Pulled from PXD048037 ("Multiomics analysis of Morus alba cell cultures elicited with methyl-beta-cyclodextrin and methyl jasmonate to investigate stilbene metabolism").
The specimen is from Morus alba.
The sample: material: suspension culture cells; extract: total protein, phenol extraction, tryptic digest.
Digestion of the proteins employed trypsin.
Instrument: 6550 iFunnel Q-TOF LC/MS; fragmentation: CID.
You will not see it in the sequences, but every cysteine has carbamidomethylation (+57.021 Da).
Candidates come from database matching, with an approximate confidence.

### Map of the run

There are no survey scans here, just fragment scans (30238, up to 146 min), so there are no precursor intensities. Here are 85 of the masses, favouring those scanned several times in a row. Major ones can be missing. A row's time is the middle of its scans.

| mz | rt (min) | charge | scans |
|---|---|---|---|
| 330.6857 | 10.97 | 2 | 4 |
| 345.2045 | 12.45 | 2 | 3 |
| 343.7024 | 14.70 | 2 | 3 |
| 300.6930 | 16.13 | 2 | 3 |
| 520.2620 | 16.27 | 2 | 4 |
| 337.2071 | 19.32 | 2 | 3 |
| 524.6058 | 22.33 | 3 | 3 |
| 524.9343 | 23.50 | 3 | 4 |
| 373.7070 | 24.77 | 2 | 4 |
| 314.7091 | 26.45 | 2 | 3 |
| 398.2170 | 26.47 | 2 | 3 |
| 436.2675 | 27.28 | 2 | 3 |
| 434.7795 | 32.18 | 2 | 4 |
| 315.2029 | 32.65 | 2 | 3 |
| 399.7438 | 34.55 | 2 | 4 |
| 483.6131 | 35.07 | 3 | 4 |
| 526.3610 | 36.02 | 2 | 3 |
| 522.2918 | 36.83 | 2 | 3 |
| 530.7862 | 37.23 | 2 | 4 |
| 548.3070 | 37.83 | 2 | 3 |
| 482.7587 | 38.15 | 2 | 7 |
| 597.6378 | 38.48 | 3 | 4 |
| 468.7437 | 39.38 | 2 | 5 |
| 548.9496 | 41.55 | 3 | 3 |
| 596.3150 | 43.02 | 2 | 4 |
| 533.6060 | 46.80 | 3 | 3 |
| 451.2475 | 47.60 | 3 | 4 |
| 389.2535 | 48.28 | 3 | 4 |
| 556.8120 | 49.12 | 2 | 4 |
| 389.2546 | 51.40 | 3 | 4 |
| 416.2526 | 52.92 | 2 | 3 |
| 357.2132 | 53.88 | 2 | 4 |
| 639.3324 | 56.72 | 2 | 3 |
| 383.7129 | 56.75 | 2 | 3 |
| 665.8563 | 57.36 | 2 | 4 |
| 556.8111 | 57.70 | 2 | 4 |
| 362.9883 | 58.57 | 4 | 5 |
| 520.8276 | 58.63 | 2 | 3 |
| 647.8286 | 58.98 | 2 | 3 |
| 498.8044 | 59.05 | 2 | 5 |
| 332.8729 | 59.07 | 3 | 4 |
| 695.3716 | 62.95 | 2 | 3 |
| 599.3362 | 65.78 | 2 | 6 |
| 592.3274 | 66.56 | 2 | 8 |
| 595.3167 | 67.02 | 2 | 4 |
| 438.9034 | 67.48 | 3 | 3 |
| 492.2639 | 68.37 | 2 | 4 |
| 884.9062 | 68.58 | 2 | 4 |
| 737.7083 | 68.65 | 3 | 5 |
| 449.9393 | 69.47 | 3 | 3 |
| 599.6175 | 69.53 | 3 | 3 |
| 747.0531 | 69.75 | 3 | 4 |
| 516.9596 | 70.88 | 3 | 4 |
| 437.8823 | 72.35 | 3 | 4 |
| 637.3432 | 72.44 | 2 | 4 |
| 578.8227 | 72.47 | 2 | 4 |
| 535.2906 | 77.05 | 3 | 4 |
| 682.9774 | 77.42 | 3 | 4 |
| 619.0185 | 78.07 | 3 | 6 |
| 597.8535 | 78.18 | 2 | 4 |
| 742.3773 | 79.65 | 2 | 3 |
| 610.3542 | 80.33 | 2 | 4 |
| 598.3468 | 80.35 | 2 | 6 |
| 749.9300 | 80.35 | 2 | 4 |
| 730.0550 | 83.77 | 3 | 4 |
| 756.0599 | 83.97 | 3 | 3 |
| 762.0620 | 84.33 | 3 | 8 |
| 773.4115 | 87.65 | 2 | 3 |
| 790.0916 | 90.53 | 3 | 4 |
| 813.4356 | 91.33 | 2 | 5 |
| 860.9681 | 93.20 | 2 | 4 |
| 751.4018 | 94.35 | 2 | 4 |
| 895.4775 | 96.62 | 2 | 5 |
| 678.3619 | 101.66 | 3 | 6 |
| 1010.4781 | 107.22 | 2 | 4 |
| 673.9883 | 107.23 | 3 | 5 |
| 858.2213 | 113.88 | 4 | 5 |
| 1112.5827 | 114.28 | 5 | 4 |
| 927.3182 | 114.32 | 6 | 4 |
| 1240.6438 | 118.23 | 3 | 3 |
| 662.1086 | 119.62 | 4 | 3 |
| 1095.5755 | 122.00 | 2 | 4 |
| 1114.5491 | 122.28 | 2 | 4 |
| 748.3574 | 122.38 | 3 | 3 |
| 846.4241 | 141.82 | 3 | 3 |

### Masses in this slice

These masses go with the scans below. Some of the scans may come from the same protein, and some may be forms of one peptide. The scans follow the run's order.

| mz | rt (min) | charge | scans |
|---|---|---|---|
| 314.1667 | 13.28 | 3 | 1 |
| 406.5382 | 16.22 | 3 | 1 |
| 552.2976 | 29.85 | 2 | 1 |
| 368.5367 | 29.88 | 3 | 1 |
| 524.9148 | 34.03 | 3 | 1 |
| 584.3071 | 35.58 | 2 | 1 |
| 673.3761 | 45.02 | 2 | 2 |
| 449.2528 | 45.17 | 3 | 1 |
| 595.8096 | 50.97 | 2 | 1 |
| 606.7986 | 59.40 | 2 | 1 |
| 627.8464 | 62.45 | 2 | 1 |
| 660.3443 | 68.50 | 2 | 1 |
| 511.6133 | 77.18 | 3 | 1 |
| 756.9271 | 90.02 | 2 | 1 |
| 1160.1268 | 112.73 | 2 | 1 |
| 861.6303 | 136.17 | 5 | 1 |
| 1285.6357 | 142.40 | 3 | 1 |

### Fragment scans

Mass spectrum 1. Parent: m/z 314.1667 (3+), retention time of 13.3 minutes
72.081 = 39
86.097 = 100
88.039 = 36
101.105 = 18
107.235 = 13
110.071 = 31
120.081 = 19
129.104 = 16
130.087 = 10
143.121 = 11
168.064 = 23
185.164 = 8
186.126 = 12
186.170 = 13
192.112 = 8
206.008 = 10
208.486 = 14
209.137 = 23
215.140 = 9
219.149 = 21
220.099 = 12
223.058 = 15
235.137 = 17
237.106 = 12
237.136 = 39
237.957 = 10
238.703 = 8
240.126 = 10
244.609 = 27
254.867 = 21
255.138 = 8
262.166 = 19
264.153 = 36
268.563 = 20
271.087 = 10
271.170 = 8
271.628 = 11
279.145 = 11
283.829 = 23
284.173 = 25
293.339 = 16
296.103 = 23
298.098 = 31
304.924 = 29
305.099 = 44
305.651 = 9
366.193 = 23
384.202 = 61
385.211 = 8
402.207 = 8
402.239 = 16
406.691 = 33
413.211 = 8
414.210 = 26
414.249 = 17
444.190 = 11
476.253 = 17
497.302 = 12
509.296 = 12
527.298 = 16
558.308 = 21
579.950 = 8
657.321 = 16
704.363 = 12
Matched peaks: imm L/I 86.097, b3 384.202, imm V 72.081, b2 237.136, imm H 110.071, y2 284.173, b3-H2O 366.193, a2 209.137, imm F 120.081, y1-H2O 129.104, b5 657.321, y5 704.363, y4^2+ 279.145, y1-NH3 130.087
Shortlist: {"HVFLCHK": "moderate, 70%"}
Protein: Altered inheritance of mitochondria protein 32 (L484_020571, W9SPZ8, Morus notabilis), if the peptide is right

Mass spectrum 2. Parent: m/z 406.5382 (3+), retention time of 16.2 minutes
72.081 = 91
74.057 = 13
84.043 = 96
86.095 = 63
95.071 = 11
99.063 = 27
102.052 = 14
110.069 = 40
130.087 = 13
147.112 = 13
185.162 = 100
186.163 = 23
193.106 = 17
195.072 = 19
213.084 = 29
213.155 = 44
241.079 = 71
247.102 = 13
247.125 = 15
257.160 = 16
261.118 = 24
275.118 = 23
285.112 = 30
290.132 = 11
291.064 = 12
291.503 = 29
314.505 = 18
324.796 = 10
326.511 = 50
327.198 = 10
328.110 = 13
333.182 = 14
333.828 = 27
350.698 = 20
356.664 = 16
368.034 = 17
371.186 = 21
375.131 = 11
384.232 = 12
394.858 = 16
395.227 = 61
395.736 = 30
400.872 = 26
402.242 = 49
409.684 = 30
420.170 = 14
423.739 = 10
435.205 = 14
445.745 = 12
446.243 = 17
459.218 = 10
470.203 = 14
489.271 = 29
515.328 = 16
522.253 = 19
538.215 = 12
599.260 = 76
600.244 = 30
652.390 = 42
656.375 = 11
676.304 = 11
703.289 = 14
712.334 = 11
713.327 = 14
Matched peaks: a1 84.043, imm V 72.081, b2 241.079, imm L/I 86.095, y6^2+ 395.227, y8^3+ 326.511, y3 402.242, y5 652.390, imm H 110.069, y8^2+ 489.271, a2 213.084, b9^2+ 522.253, y4 515.328, y2-NH3 257.160, b6 703.289, b3 328.110, y7^2+ 445.745, y3-H2O 384.232
Shortlist: {"[Gln->pyro-Glu]-QESTHHIQVR": "very high, 99%"}
Protein: Pyruvate kinase (L484_023313, W9RWF7, Morus notabilis)

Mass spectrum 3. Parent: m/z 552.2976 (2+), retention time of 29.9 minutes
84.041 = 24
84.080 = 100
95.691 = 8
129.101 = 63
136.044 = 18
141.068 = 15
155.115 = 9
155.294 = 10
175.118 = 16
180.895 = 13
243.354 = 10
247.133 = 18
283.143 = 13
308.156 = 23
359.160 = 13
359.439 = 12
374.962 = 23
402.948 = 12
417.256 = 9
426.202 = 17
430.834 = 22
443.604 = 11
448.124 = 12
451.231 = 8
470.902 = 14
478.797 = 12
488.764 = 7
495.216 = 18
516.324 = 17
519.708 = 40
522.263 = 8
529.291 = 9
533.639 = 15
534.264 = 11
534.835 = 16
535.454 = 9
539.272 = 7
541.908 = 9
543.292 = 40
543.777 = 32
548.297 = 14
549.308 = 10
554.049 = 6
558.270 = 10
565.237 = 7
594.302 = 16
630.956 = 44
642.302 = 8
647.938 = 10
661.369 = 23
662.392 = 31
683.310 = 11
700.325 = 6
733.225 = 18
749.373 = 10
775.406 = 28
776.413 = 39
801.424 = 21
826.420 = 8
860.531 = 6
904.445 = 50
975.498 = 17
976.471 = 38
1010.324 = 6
Matched peaks: imm K-NH3 84.080, y7 904.445, p-H2O^2+ 543.292, p-NH3^2+ 543.777, y6 775.406, y5 661.369, b4-NH3 426.202, y8 975.498, y1 175.118, y4 548.297, b5-NH3 539.272
Shortlist: {"KAENLMLER": "very high, 99%"}
Protein: Aspartate aminotransferase (L484_014455, W9QJN2, Morus notabilis)

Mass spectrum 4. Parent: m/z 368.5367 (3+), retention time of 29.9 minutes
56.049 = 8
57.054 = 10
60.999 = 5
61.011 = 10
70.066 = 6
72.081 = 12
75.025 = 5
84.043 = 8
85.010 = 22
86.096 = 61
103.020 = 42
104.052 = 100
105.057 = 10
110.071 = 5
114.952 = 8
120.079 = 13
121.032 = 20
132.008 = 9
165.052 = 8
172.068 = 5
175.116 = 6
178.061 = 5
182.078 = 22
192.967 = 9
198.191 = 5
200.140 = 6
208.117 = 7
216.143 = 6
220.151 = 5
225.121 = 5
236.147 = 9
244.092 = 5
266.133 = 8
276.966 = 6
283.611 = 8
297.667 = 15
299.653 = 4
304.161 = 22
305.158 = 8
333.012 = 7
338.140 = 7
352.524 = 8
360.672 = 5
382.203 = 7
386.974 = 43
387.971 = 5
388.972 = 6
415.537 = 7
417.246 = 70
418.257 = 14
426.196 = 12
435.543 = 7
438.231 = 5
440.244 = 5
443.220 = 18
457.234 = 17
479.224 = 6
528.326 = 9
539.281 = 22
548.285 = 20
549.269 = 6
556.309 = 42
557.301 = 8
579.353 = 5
Matched peaks: imm M 104.052, y3 417.246, imm L/I 86.096, b5 556.309, b5-NH3 539.281, y2 304.161, y4 548.285, b4 443.220, b4-NH3 426.196, imm E-H2O 84.043, y4-NH3^2+ 266.133, y1 175.116, b2 200.140, internal-EN 244.092
Shortlist: {"KAENLMLER": "very high, 99%"}
Protein: Aspartate aminotransferase (L484_014455, W9QJN2, Morus notabilis)

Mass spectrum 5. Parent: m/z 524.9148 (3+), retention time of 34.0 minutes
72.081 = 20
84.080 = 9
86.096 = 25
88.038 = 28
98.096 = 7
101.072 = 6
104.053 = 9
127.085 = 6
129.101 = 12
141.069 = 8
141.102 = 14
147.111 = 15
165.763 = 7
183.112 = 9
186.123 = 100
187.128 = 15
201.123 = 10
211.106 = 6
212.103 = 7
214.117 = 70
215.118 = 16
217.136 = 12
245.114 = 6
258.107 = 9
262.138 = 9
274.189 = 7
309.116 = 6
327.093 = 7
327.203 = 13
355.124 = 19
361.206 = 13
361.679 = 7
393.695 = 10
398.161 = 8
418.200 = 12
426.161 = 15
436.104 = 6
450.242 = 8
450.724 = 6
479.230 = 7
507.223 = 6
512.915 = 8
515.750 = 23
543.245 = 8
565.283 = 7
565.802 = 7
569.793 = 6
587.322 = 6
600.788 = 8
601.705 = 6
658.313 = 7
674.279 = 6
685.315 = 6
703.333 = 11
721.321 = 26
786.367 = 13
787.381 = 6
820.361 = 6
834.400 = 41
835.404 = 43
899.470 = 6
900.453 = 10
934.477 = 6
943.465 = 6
Matched peaks: y2-H2O 186.123, imm D 88.038, imm L/I 86.096, y10^2+ 515.750, imm V 72.081, b4-H2O 355.124, y2-H2O 13C 187.128, b5-H2O 426.161, y1 147.111, y8 786.367, y1-H2O 129.101, y8^2+ 393.695, b3 258.107, imm K-NH3 84.080, imm M 104.053, y9^2+ 450.242, b6 543.245, y13^2+ 658.313, y11^2+ 565.283, b7 674.279, y9 899.470, b14^2+ 685.315
Shortlist: {"EGADAVMLSGETAHGK": "high, 90%"}
Protein: Pyruvate kinase (L484_023313, W9RWF7, Morus notabilis)

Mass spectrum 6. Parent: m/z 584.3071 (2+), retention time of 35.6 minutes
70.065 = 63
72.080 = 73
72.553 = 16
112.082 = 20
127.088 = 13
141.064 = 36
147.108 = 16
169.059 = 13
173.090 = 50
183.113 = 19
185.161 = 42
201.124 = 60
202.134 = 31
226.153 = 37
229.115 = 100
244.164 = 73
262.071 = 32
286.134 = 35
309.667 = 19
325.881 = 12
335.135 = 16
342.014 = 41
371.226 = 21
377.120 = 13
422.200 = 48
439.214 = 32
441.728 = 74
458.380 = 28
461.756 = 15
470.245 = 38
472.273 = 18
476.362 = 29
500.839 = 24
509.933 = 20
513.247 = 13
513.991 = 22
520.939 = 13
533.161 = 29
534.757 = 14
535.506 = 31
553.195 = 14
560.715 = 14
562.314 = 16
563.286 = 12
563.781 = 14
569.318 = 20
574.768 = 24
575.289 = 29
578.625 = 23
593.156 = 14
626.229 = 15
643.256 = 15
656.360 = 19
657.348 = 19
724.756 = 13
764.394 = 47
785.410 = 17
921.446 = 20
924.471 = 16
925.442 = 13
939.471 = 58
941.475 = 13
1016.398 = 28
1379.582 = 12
Matched peaks: b2 229.115, y8^2+ 441.728, imm V 72.080, y2 244.164, imm P 70.065, a2 201.124, y9 939.471, y9^2+ 470.245, y2-H2O 226.153, b3 286.134, p-H2O^2+ 575.289, y5 569.318, y9-H2O 921.446, y6 656.360, y7 785.410, y10^2+ 534.757
Shortlist: {"VEGPESDPLPK": "high, 90%"}
Protein: Altered inheritance of mitochondria protein 32 (L484_020571, W9SPZ8, Morus notabilis)

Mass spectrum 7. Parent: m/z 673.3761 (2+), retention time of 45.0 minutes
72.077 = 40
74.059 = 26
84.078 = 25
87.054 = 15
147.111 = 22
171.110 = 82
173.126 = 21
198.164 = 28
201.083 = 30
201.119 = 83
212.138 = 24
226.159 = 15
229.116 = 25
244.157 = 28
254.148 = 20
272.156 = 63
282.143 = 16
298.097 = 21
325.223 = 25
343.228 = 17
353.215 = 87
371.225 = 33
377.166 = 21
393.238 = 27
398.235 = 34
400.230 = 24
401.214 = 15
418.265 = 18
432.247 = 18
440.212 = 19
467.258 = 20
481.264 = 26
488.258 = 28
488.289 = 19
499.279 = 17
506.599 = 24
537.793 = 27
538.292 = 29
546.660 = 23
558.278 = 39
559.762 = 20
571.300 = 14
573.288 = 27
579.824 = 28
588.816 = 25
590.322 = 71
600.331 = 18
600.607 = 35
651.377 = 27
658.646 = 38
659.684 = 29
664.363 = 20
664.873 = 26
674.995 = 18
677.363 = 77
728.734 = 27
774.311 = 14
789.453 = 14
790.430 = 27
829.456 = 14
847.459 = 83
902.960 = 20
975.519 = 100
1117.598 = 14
Matched peaks: y10 975.519, b4-H2O 353.215, internal-TV 201.119, y9 847.459, b2 171.110, y7 677.363, y6 590.322, b3 272.156, imm V 72.077, internal-VQGL 398.235, b4 371.225, b6-H2O 538.292, y10^2+ 488.258, b7-H2O 651.377, y6-NH3 573.288, y11^2+ 537.793, y8 790.430, imm T 74.059, p-NH3^2+ 664.873, b5-H2O 481.264, internal-TV-CO 173.126, p-H2O^2+ 664.363, b3-H2O 254.148, y4 432.247, b5 499.279, a4 343.228, y9-H2O 829.456
Shortlist: {"VATVQGLSGTGSLR": "very high, 99%"}
Protein: Aspartate aminotransferase (L484_014455, W9QJN2, Morus notabilis)

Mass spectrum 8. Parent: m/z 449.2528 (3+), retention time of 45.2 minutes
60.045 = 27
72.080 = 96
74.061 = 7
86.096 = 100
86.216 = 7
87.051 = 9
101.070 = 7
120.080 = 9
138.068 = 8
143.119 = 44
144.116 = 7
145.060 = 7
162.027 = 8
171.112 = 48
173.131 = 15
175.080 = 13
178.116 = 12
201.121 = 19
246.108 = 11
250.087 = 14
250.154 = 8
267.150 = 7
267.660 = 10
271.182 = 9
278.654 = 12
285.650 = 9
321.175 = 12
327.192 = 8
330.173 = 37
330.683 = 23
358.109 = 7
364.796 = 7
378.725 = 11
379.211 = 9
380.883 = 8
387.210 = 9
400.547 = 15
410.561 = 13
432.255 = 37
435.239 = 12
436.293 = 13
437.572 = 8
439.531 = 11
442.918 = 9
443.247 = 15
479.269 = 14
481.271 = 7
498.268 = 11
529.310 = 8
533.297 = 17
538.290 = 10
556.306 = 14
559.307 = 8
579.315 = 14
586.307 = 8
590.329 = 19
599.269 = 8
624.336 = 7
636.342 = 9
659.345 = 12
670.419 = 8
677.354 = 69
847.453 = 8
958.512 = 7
Same neutral mass as scan 7, in a different charge state and at about the same time. Recurring here: scan 7's b2, y4, y6, y7 and y9.
Matched peaks: imm L/I 86.096, imm V 72.080, y7 677.354, b2 171.112, a2 143.119, y7-H2O^2+ 330.173, y4 432.255, imm S 60.045, y6 590.329, internal-TV 201.121, y5 533.297, p-H2O^3+ 443.247, y12-H2O^2+ 579.315, b6 556.306, y7-H2O 659.345, internal-SGT 246.108, b6-H2O 538.290, y8-NH3^2+ 387.210, y9 847.453, imm T 74.061, internal-SG 145.060, imm Q 101.070, b5-H2O 481.271
Shortlist: {"VATVQGLSGTGSLR": "very high, 99%"}
Protein: Aspartate aminotransferase (L484_014455, W9QJN2, Morus notabilis)

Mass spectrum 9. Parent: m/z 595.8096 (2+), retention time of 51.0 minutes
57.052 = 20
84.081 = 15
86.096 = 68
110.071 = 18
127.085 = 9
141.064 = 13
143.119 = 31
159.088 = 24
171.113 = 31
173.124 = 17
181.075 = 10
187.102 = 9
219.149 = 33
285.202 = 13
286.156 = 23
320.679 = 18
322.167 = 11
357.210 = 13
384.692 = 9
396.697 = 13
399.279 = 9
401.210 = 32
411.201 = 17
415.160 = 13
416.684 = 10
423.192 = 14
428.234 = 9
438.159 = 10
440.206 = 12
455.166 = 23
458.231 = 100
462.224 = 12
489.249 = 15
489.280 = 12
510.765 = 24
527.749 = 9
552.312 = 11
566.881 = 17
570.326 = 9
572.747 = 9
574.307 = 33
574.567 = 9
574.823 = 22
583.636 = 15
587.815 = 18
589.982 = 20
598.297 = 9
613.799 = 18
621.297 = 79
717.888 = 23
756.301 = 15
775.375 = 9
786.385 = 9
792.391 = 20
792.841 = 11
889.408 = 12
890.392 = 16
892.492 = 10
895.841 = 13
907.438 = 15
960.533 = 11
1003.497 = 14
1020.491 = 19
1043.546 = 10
Matched peaks: y4 458.231, y5 621.297, imm L/I 86.096, y3 401.210, a2 143.119, b2 171.113, y8^2+ 510.765, y2-H2O 286.156, y6 792.391, y8 1020.491, y7-NH3 890.392, y7 907.438, y8-NH3 1003.497, y6^2+ 396.697, y7-H2O 889.408, b5-H2O 552.312, y6-NH3 775.375, b5 570.326
Shortlist: {"GLLDK[Carbamyl]YGPER": "high, 90%"}
Protein: Pyruvate dehydrogenase E1 component subunit beta (L484_017496, W9QLC8, Morus notabilis)

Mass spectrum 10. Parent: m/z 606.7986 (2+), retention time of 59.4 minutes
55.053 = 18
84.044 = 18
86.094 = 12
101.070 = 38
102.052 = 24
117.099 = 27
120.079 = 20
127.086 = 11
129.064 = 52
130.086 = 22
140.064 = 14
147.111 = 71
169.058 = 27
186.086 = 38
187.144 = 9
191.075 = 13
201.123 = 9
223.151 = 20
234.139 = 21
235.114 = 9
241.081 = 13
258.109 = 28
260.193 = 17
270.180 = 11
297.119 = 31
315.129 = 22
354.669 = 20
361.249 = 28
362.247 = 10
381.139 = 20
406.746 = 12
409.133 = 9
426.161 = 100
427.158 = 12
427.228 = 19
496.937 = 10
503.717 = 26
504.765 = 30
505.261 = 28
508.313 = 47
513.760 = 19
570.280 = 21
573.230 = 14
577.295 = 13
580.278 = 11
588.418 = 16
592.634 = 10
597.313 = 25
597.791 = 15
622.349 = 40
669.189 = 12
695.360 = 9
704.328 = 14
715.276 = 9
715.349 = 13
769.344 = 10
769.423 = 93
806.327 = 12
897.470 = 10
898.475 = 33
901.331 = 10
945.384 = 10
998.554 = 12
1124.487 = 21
Matched peaks: b4-H2O 426.161, y6 769.423, y1 147.111, y4 508.313, y5 622.349, imm Q 101.070, internal-GQ 186.086, y7 898.475, b3-H2O 297.119, y8-H2O^2+ 504.765, internal-QE 258.109, y8-NH3^2+ 505.261, y3 361.249, b2-H2O 169.058, b3 315.129, y1-NH3 130.086, imm F 120.079, y8^2+ 513.760, imm E-H2O 84.044, y2 260.193, p-H2O^2+ 597.791, b5-H2O 573.230, imm L/I 86.094
Shortlist: {"EGQEFNFTIK": "very high, 99%"}
Protein: Pyruvate kinase (L484_023313, W9RWF7, Morus notabilis)

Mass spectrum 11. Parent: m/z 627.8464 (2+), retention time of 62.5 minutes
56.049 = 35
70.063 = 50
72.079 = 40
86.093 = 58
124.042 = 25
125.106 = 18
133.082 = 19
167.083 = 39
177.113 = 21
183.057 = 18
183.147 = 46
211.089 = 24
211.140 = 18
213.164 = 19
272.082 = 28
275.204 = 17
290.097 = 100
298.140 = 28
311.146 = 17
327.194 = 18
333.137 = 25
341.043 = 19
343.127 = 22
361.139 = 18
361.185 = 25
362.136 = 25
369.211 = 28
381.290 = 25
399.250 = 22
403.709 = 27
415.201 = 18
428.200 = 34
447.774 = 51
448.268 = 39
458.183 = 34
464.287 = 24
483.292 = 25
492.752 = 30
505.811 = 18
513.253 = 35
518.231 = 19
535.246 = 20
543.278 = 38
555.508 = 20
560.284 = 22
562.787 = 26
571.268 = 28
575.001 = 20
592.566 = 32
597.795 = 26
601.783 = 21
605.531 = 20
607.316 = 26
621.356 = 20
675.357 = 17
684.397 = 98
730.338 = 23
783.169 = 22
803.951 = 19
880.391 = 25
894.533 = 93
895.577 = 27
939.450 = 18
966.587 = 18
Matched peaks: b3 290.097, y6 684.397, y8 894.533, imm L/I 86.093, y8^2+ 447.774, imm P 70.063, a6 543.278, b5 458.183, b6 571.268, y9^2+ 483.292, a4 333.137, b4-H2O 343.127, y7^2+ 399.250, b4 361.139
Shortlist: {"SSDAPLPEGLIR": "moderate, 70%"}
Protein: Ubiquitin-like modifier-activating enzyme 5 (L484_005507, W9RVL0, Morus notabilis), if the peptide is right

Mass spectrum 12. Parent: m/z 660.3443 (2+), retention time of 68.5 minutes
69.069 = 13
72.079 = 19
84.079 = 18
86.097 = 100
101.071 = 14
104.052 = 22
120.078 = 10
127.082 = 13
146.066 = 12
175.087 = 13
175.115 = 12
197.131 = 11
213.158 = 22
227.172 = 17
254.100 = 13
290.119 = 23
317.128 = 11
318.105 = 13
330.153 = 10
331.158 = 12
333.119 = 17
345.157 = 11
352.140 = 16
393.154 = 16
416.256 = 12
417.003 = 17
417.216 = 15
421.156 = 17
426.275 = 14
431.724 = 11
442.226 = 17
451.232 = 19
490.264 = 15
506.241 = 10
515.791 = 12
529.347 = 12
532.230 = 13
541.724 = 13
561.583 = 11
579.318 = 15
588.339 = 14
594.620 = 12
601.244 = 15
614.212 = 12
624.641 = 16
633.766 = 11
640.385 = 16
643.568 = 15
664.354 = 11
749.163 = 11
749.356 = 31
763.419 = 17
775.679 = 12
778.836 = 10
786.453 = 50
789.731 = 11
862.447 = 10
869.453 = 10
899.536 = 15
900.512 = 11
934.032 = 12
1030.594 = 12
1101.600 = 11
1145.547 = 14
Matched peaks: imm L/I 86.097, y6 786.453, b3 290.119, imm M 104.052, b4 421.156, y5-NH3 640.385, y7 899.536, b10 1145.547, imm Q 101.071, y3 416.256, y4 529.347, y8^2+ 515.791, y9 1101.600
Shortlist: {"MSAMIEQLQIR": "very high, 99%"}
Protein: Mitochondrial import inner membrane translocase subunit (L484_025233, W9S284, Morus notabilis)

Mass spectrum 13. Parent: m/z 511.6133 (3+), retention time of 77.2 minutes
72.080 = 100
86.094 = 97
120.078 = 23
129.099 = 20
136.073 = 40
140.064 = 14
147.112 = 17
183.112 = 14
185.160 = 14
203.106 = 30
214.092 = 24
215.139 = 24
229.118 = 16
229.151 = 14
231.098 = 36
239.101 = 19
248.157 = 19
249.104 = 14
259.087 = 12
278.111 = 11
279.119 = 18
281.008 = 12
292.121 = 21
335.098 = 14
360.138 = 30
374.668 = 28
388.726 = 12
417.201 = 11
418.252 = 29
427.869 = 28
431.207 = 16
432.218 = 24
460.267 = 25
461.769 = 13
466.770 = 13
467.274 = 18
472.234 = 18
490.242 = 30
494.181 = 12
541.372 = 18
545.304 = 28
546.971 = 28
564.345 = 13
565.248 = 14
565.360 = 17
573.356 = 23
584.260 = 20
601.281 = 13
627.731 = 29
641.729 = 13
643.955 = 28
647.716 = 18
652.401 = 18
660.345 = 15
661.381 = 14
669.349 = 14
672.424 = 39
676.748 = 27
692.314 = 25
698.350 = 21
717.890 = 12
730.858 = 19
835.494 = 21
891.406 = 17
Matched peaks: imm V 72.080, imm L/I 86.094, y6 672.424, b2 231.098, b3 360.138, a2 203.106, y7^2+ 418.252, y5 573.356, y7 835.494, b5-NH3 584.260, y1 147.112, y2-NH3 229.151, b5 601.281, y8^2+ 466.770
Shortlist: {"TEELQPYVLDVVK": "very high, 99%"}
Protein: Aspartate aminotransferase (L484_014455, W9QJN2, Morus notabilis)

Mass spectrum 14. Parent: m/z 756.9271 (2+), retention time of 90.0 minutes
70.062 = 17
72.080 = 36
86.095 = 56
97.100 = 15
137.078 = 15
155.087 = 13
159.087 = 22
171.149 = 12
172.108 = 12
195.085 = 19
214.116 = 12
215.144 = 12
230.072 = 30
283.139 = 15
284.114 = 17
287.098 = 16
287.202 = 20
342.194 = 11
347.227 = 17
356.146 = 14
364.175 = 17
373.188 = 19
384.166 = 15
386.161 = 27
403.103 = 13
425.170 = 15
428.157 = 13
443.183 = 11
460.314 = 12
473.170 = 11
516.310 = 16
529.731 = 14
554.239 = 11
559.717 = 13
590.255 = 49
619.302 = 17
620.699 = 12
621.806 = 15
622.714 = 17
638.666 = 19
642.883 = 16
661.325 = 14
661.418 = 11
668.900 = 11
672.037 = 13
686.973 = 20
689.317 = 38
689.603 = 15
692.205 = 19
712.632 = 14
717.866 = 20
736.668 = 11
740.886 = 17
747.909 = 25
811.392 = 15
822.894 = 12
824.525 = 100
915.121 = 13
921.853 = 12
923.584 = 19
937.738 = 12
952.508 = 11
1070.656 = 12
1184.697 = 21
Matched peaks: y8 824.525, imm L/I 86.095, b7 590.255, b8 689.317, imm V 72.080, b3 230.072, b5 386.161, p-H2O^2+ 747.909, y12 1184.697, y9 923.584, y3 347.227, imm P 70.062, b6-H2O 425.170, a8 661.325, internal-VGG 214.116, y4 460.314, y10 1070.656, b6 443.183
Shortlist: {"GGDVGGFVPGPLLSLK": "high, 90%"}
Protein: Rho GDP-dissociation inhibitor 1 (L484_005939, W9QSX4, Morus notabilis)

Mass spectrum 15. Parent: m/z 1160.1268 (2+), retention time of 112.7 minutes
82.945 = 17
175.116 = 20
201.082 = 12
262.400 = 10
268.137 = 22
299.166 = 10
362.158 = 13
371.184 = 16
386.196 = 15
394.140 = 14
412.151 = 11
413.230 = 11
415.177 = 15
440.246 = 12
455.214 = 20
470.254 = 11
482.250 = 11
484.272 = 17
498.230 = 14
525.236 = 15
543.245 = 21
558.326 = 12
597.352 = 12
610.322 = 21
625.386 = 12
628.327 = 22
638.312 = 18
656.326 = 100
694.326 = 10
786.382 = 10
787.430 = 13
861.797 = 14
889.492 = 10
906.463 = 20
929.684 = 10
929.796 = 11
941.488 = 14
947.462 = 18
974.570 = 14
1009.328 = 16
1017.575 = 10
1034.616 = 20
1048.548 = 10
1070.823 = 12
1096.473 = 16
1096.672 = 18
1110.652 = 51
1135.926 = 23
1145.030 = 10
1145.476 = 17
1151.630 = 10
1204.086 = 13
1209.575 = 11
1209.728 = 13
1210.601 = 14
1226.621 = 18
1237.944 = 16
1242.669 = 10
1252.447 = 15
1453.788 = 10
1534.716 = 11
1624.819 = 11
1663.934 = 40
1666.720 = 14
Matched peaks: b7 656.326, y9 1110.652, y14 1663.934, a7 628.327, b6 543.245, internal-PIED 455.214, y1 175.116, b7-H2O 638.312, b6-H2O 525.236, y10 1209.728, y6 787.430, y12 1453.788, y18^2+ 1017.575, p-NH3^2+ 1151.630
Shortlist: {"GDLGAELPIEDVPLLQEEIIR": "high, 90%"}
Protein: Pyruvate kinase (L484_023313, W9RWF7, Morus notabilis)

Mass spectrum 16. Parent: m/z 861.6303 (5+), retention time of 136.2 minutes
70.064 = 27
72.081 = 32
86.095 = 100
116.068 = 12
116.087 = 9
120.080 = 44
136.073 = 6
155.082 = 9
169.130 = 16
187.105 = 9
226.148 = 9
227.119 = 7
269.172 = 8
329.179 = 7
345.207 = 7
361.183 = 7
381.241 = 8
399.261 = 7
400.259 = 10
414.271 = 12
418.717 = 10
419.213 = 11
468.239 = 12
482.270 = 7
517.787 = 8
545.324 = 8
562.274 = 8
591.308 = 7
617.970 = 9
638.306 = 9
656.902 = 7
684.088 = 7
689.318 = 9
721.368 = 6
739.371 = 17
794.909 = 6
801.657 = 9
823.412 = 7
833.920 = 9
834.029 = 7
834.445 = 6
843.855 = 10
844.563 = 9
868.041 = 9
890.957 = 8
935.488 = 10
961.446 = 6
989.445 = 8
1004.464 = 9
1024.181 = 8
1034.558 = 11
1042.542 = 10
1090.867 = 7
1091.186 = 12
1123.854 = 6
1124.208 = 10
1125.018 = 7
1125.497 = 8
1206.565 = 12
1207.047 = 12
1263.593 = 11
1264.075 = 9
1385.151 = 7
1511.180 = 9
Matched peaks: imm L/I 86.095, imm F 120.080, imm V 72.081, imm P 70.064, b7 739.371, y4 414.271, y22^2+ 1206.565, b10 1034.558, b8^2+ 418.717, b9 935.488, b15^2+ 833.920, y2-NH3 187.105, y10^2+ 562.274, b10^2+ 517.787, y21^2+ 1125.018, internal-IRDP 482.270, b11^2+ 591.308, b7-H2O^2+ 361.183, imm Y 136.073, b7-H2O 721.368, y7 834.445
Shortlist: {"AAIRDPDPVVFLENELLYGESFPVSAEALDSSFCLPIGK plus a potassium ion in place of a proton (+37.956 Da), site not determined": "low, 40%"}
Protein: Pyruvate dehydrogenase E1 component subunit beta (L484_017496, W9QLC8, Morus notabilis), if the peptide is right

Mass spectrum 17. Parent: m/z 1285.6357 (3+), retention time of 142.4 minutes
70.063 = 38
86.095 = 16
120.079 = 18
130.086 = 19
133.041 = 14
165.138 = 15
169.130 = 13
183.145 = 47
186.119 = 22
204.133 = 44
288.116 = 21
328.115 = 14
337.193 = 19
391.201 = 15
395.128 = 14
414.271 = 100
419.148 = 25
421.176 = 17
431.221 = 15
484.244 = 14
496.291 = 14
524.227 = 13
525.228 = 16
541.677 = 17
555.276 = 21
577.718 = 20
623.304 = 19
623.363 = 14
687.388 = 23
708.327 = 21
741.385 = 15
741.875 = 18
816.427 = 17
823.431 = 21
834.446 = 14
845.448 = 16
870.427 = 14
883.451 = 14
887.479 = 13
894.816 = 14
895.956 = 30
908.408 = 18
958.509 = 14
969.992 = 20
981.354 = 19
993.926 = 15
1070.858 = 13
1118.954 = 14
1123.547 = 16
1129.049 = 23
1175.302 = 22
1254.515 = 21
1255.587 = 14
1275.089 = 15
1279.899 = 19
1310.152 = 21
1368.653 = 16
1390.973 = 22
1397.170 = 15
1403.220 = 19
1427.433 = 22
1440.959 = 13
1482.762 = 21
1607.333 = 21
Matched peaks: y4 414.271, y2 204.133, imm P 70.063, y17^2+ 895.956, y6 687.388, internal-PVSAEA 555.276, y1-NH3 130.086, b6 623.304, imm F 120.079, b12 1368.653, y10 1123.547, imm L/I 86.095, y7 834.446, b8 883.451, b3 328.115, imm C(cam) 133.041, b11 1255.587, internal-PVSAE 484.244, b5 524.227
Shortlist: {"DPDPVVFLENELLYGESFPVSAEALDSSFCLPIGK": "high, 90%"}
Protein: Pyruvate dehydrogenase E1 component subunit beta (L484_017496, W9QLC8, Morus notabilis)

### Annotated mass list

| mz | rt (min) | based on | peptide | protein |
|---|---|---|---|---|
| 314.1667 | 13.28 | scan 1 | HVFLCHK (uncertain) | Altered inheritance of mitochondria protein 32 (W9SPZ8), if the peptide is right |
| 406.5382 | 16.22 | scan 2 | [Gln->pyro-Glu]-QESTHHIQVR | Pyruvate kinase (W9RWF7) |
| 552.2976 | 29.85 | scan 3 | KAENLMLER | Aspartate aminotransferase (W9QJN2) |
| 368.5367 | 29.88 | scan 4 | KAENLMLER | Aspartate aminotransferase (W9QJN2) |
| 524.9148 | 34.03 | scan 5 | EGADAVMLSGETAHGK | Pyruvate kinase (W9RWF7) |
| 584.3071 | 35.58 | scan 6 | VEGPESDPLPK | Altered inheritance of mitochondria protein 32 (W9SPZ8) |
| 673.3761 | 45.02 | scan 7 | VATVQGLSGTGSLR | Aspartate aminotransferase (W9QJN2) |
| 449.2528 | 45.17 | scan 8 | VATVQGLSGTGSLR | Aspartate aminotransferase (W9QJN2) |
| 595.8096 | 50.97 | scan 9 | GLLDK[Carbamyl]YGPER | Pyruvate dehydrogenase E1 component subunit beta (W9QLC8) |
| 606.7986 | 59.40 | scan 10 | EGQEFNFTIK | Pyruvate kinase (W9RWF7) |
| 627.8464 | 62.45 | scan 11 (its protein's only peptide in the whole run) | SSDAPLPEGLIR (uncertain) | Ubiquitin-like modifier-activating enzyme 5 (W9RVL0), if the peptide is right (rests on one peptide) |
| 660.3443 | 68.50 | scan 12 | MSAMIEQLQIR | Mitochondrial import inner membrane translocase subunit (W9S284) |
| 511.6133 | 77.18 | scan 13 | TEELQPYVLDVVK | Aspartate aminotransferase (W9QJN2) |
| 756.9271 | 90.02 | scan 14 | GGDVGGFVPGPLLSLK | Rho GDP-dissociation inhibitor 1 (W9QSX4) |
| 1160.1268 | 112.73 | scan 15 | GDLGAELPIEDVPLLQEEIIR | Pyruvate kinase (W9RWF7) |
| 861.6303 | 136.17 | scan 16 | AAIRDPDPVVFLENELLYGESFPVSAEALDSSFCLPIGK, carrying a potassium ion in place of a proton (+37.956 Da) at an undetermined site (only a guess) | Pyruvate dehydrogenase E1 component subunit beta (W9QLC8), if the peptide is right |
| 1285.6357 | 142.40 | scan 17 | DPDPVVFLENELLYGESFPVSAEALDSSFCLPIGK | Pyruvate dehydrogenase E1 component subunit beta (W9QLC8) |

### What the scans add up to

- Scans 2, 5, 10 and 15: 4 peptides of Pyruvate kinase (L484_023313, W9RWF7, Morus notabilis). These scans cover residues 187-196, 343-363, 402-417 and 561-570 of its 608 residues.
- Scans 3, 4, 7, 8 and 13: 3 peptides of Aspartate aminotransferase (L484_014455, W9QJN2, Morus notabilis). These scans cover residues 102-123 and 175-188 of its 482 residues.
- Scans 9 and 17: 2 peptides of Pyruvate dehydrogenase E1 component subunit beta (L484_017496, W9QLC8, Morus notabilis). These scans cover residues 78-87 and 199-233 of its 294 residues. Scan 16 may belong here too.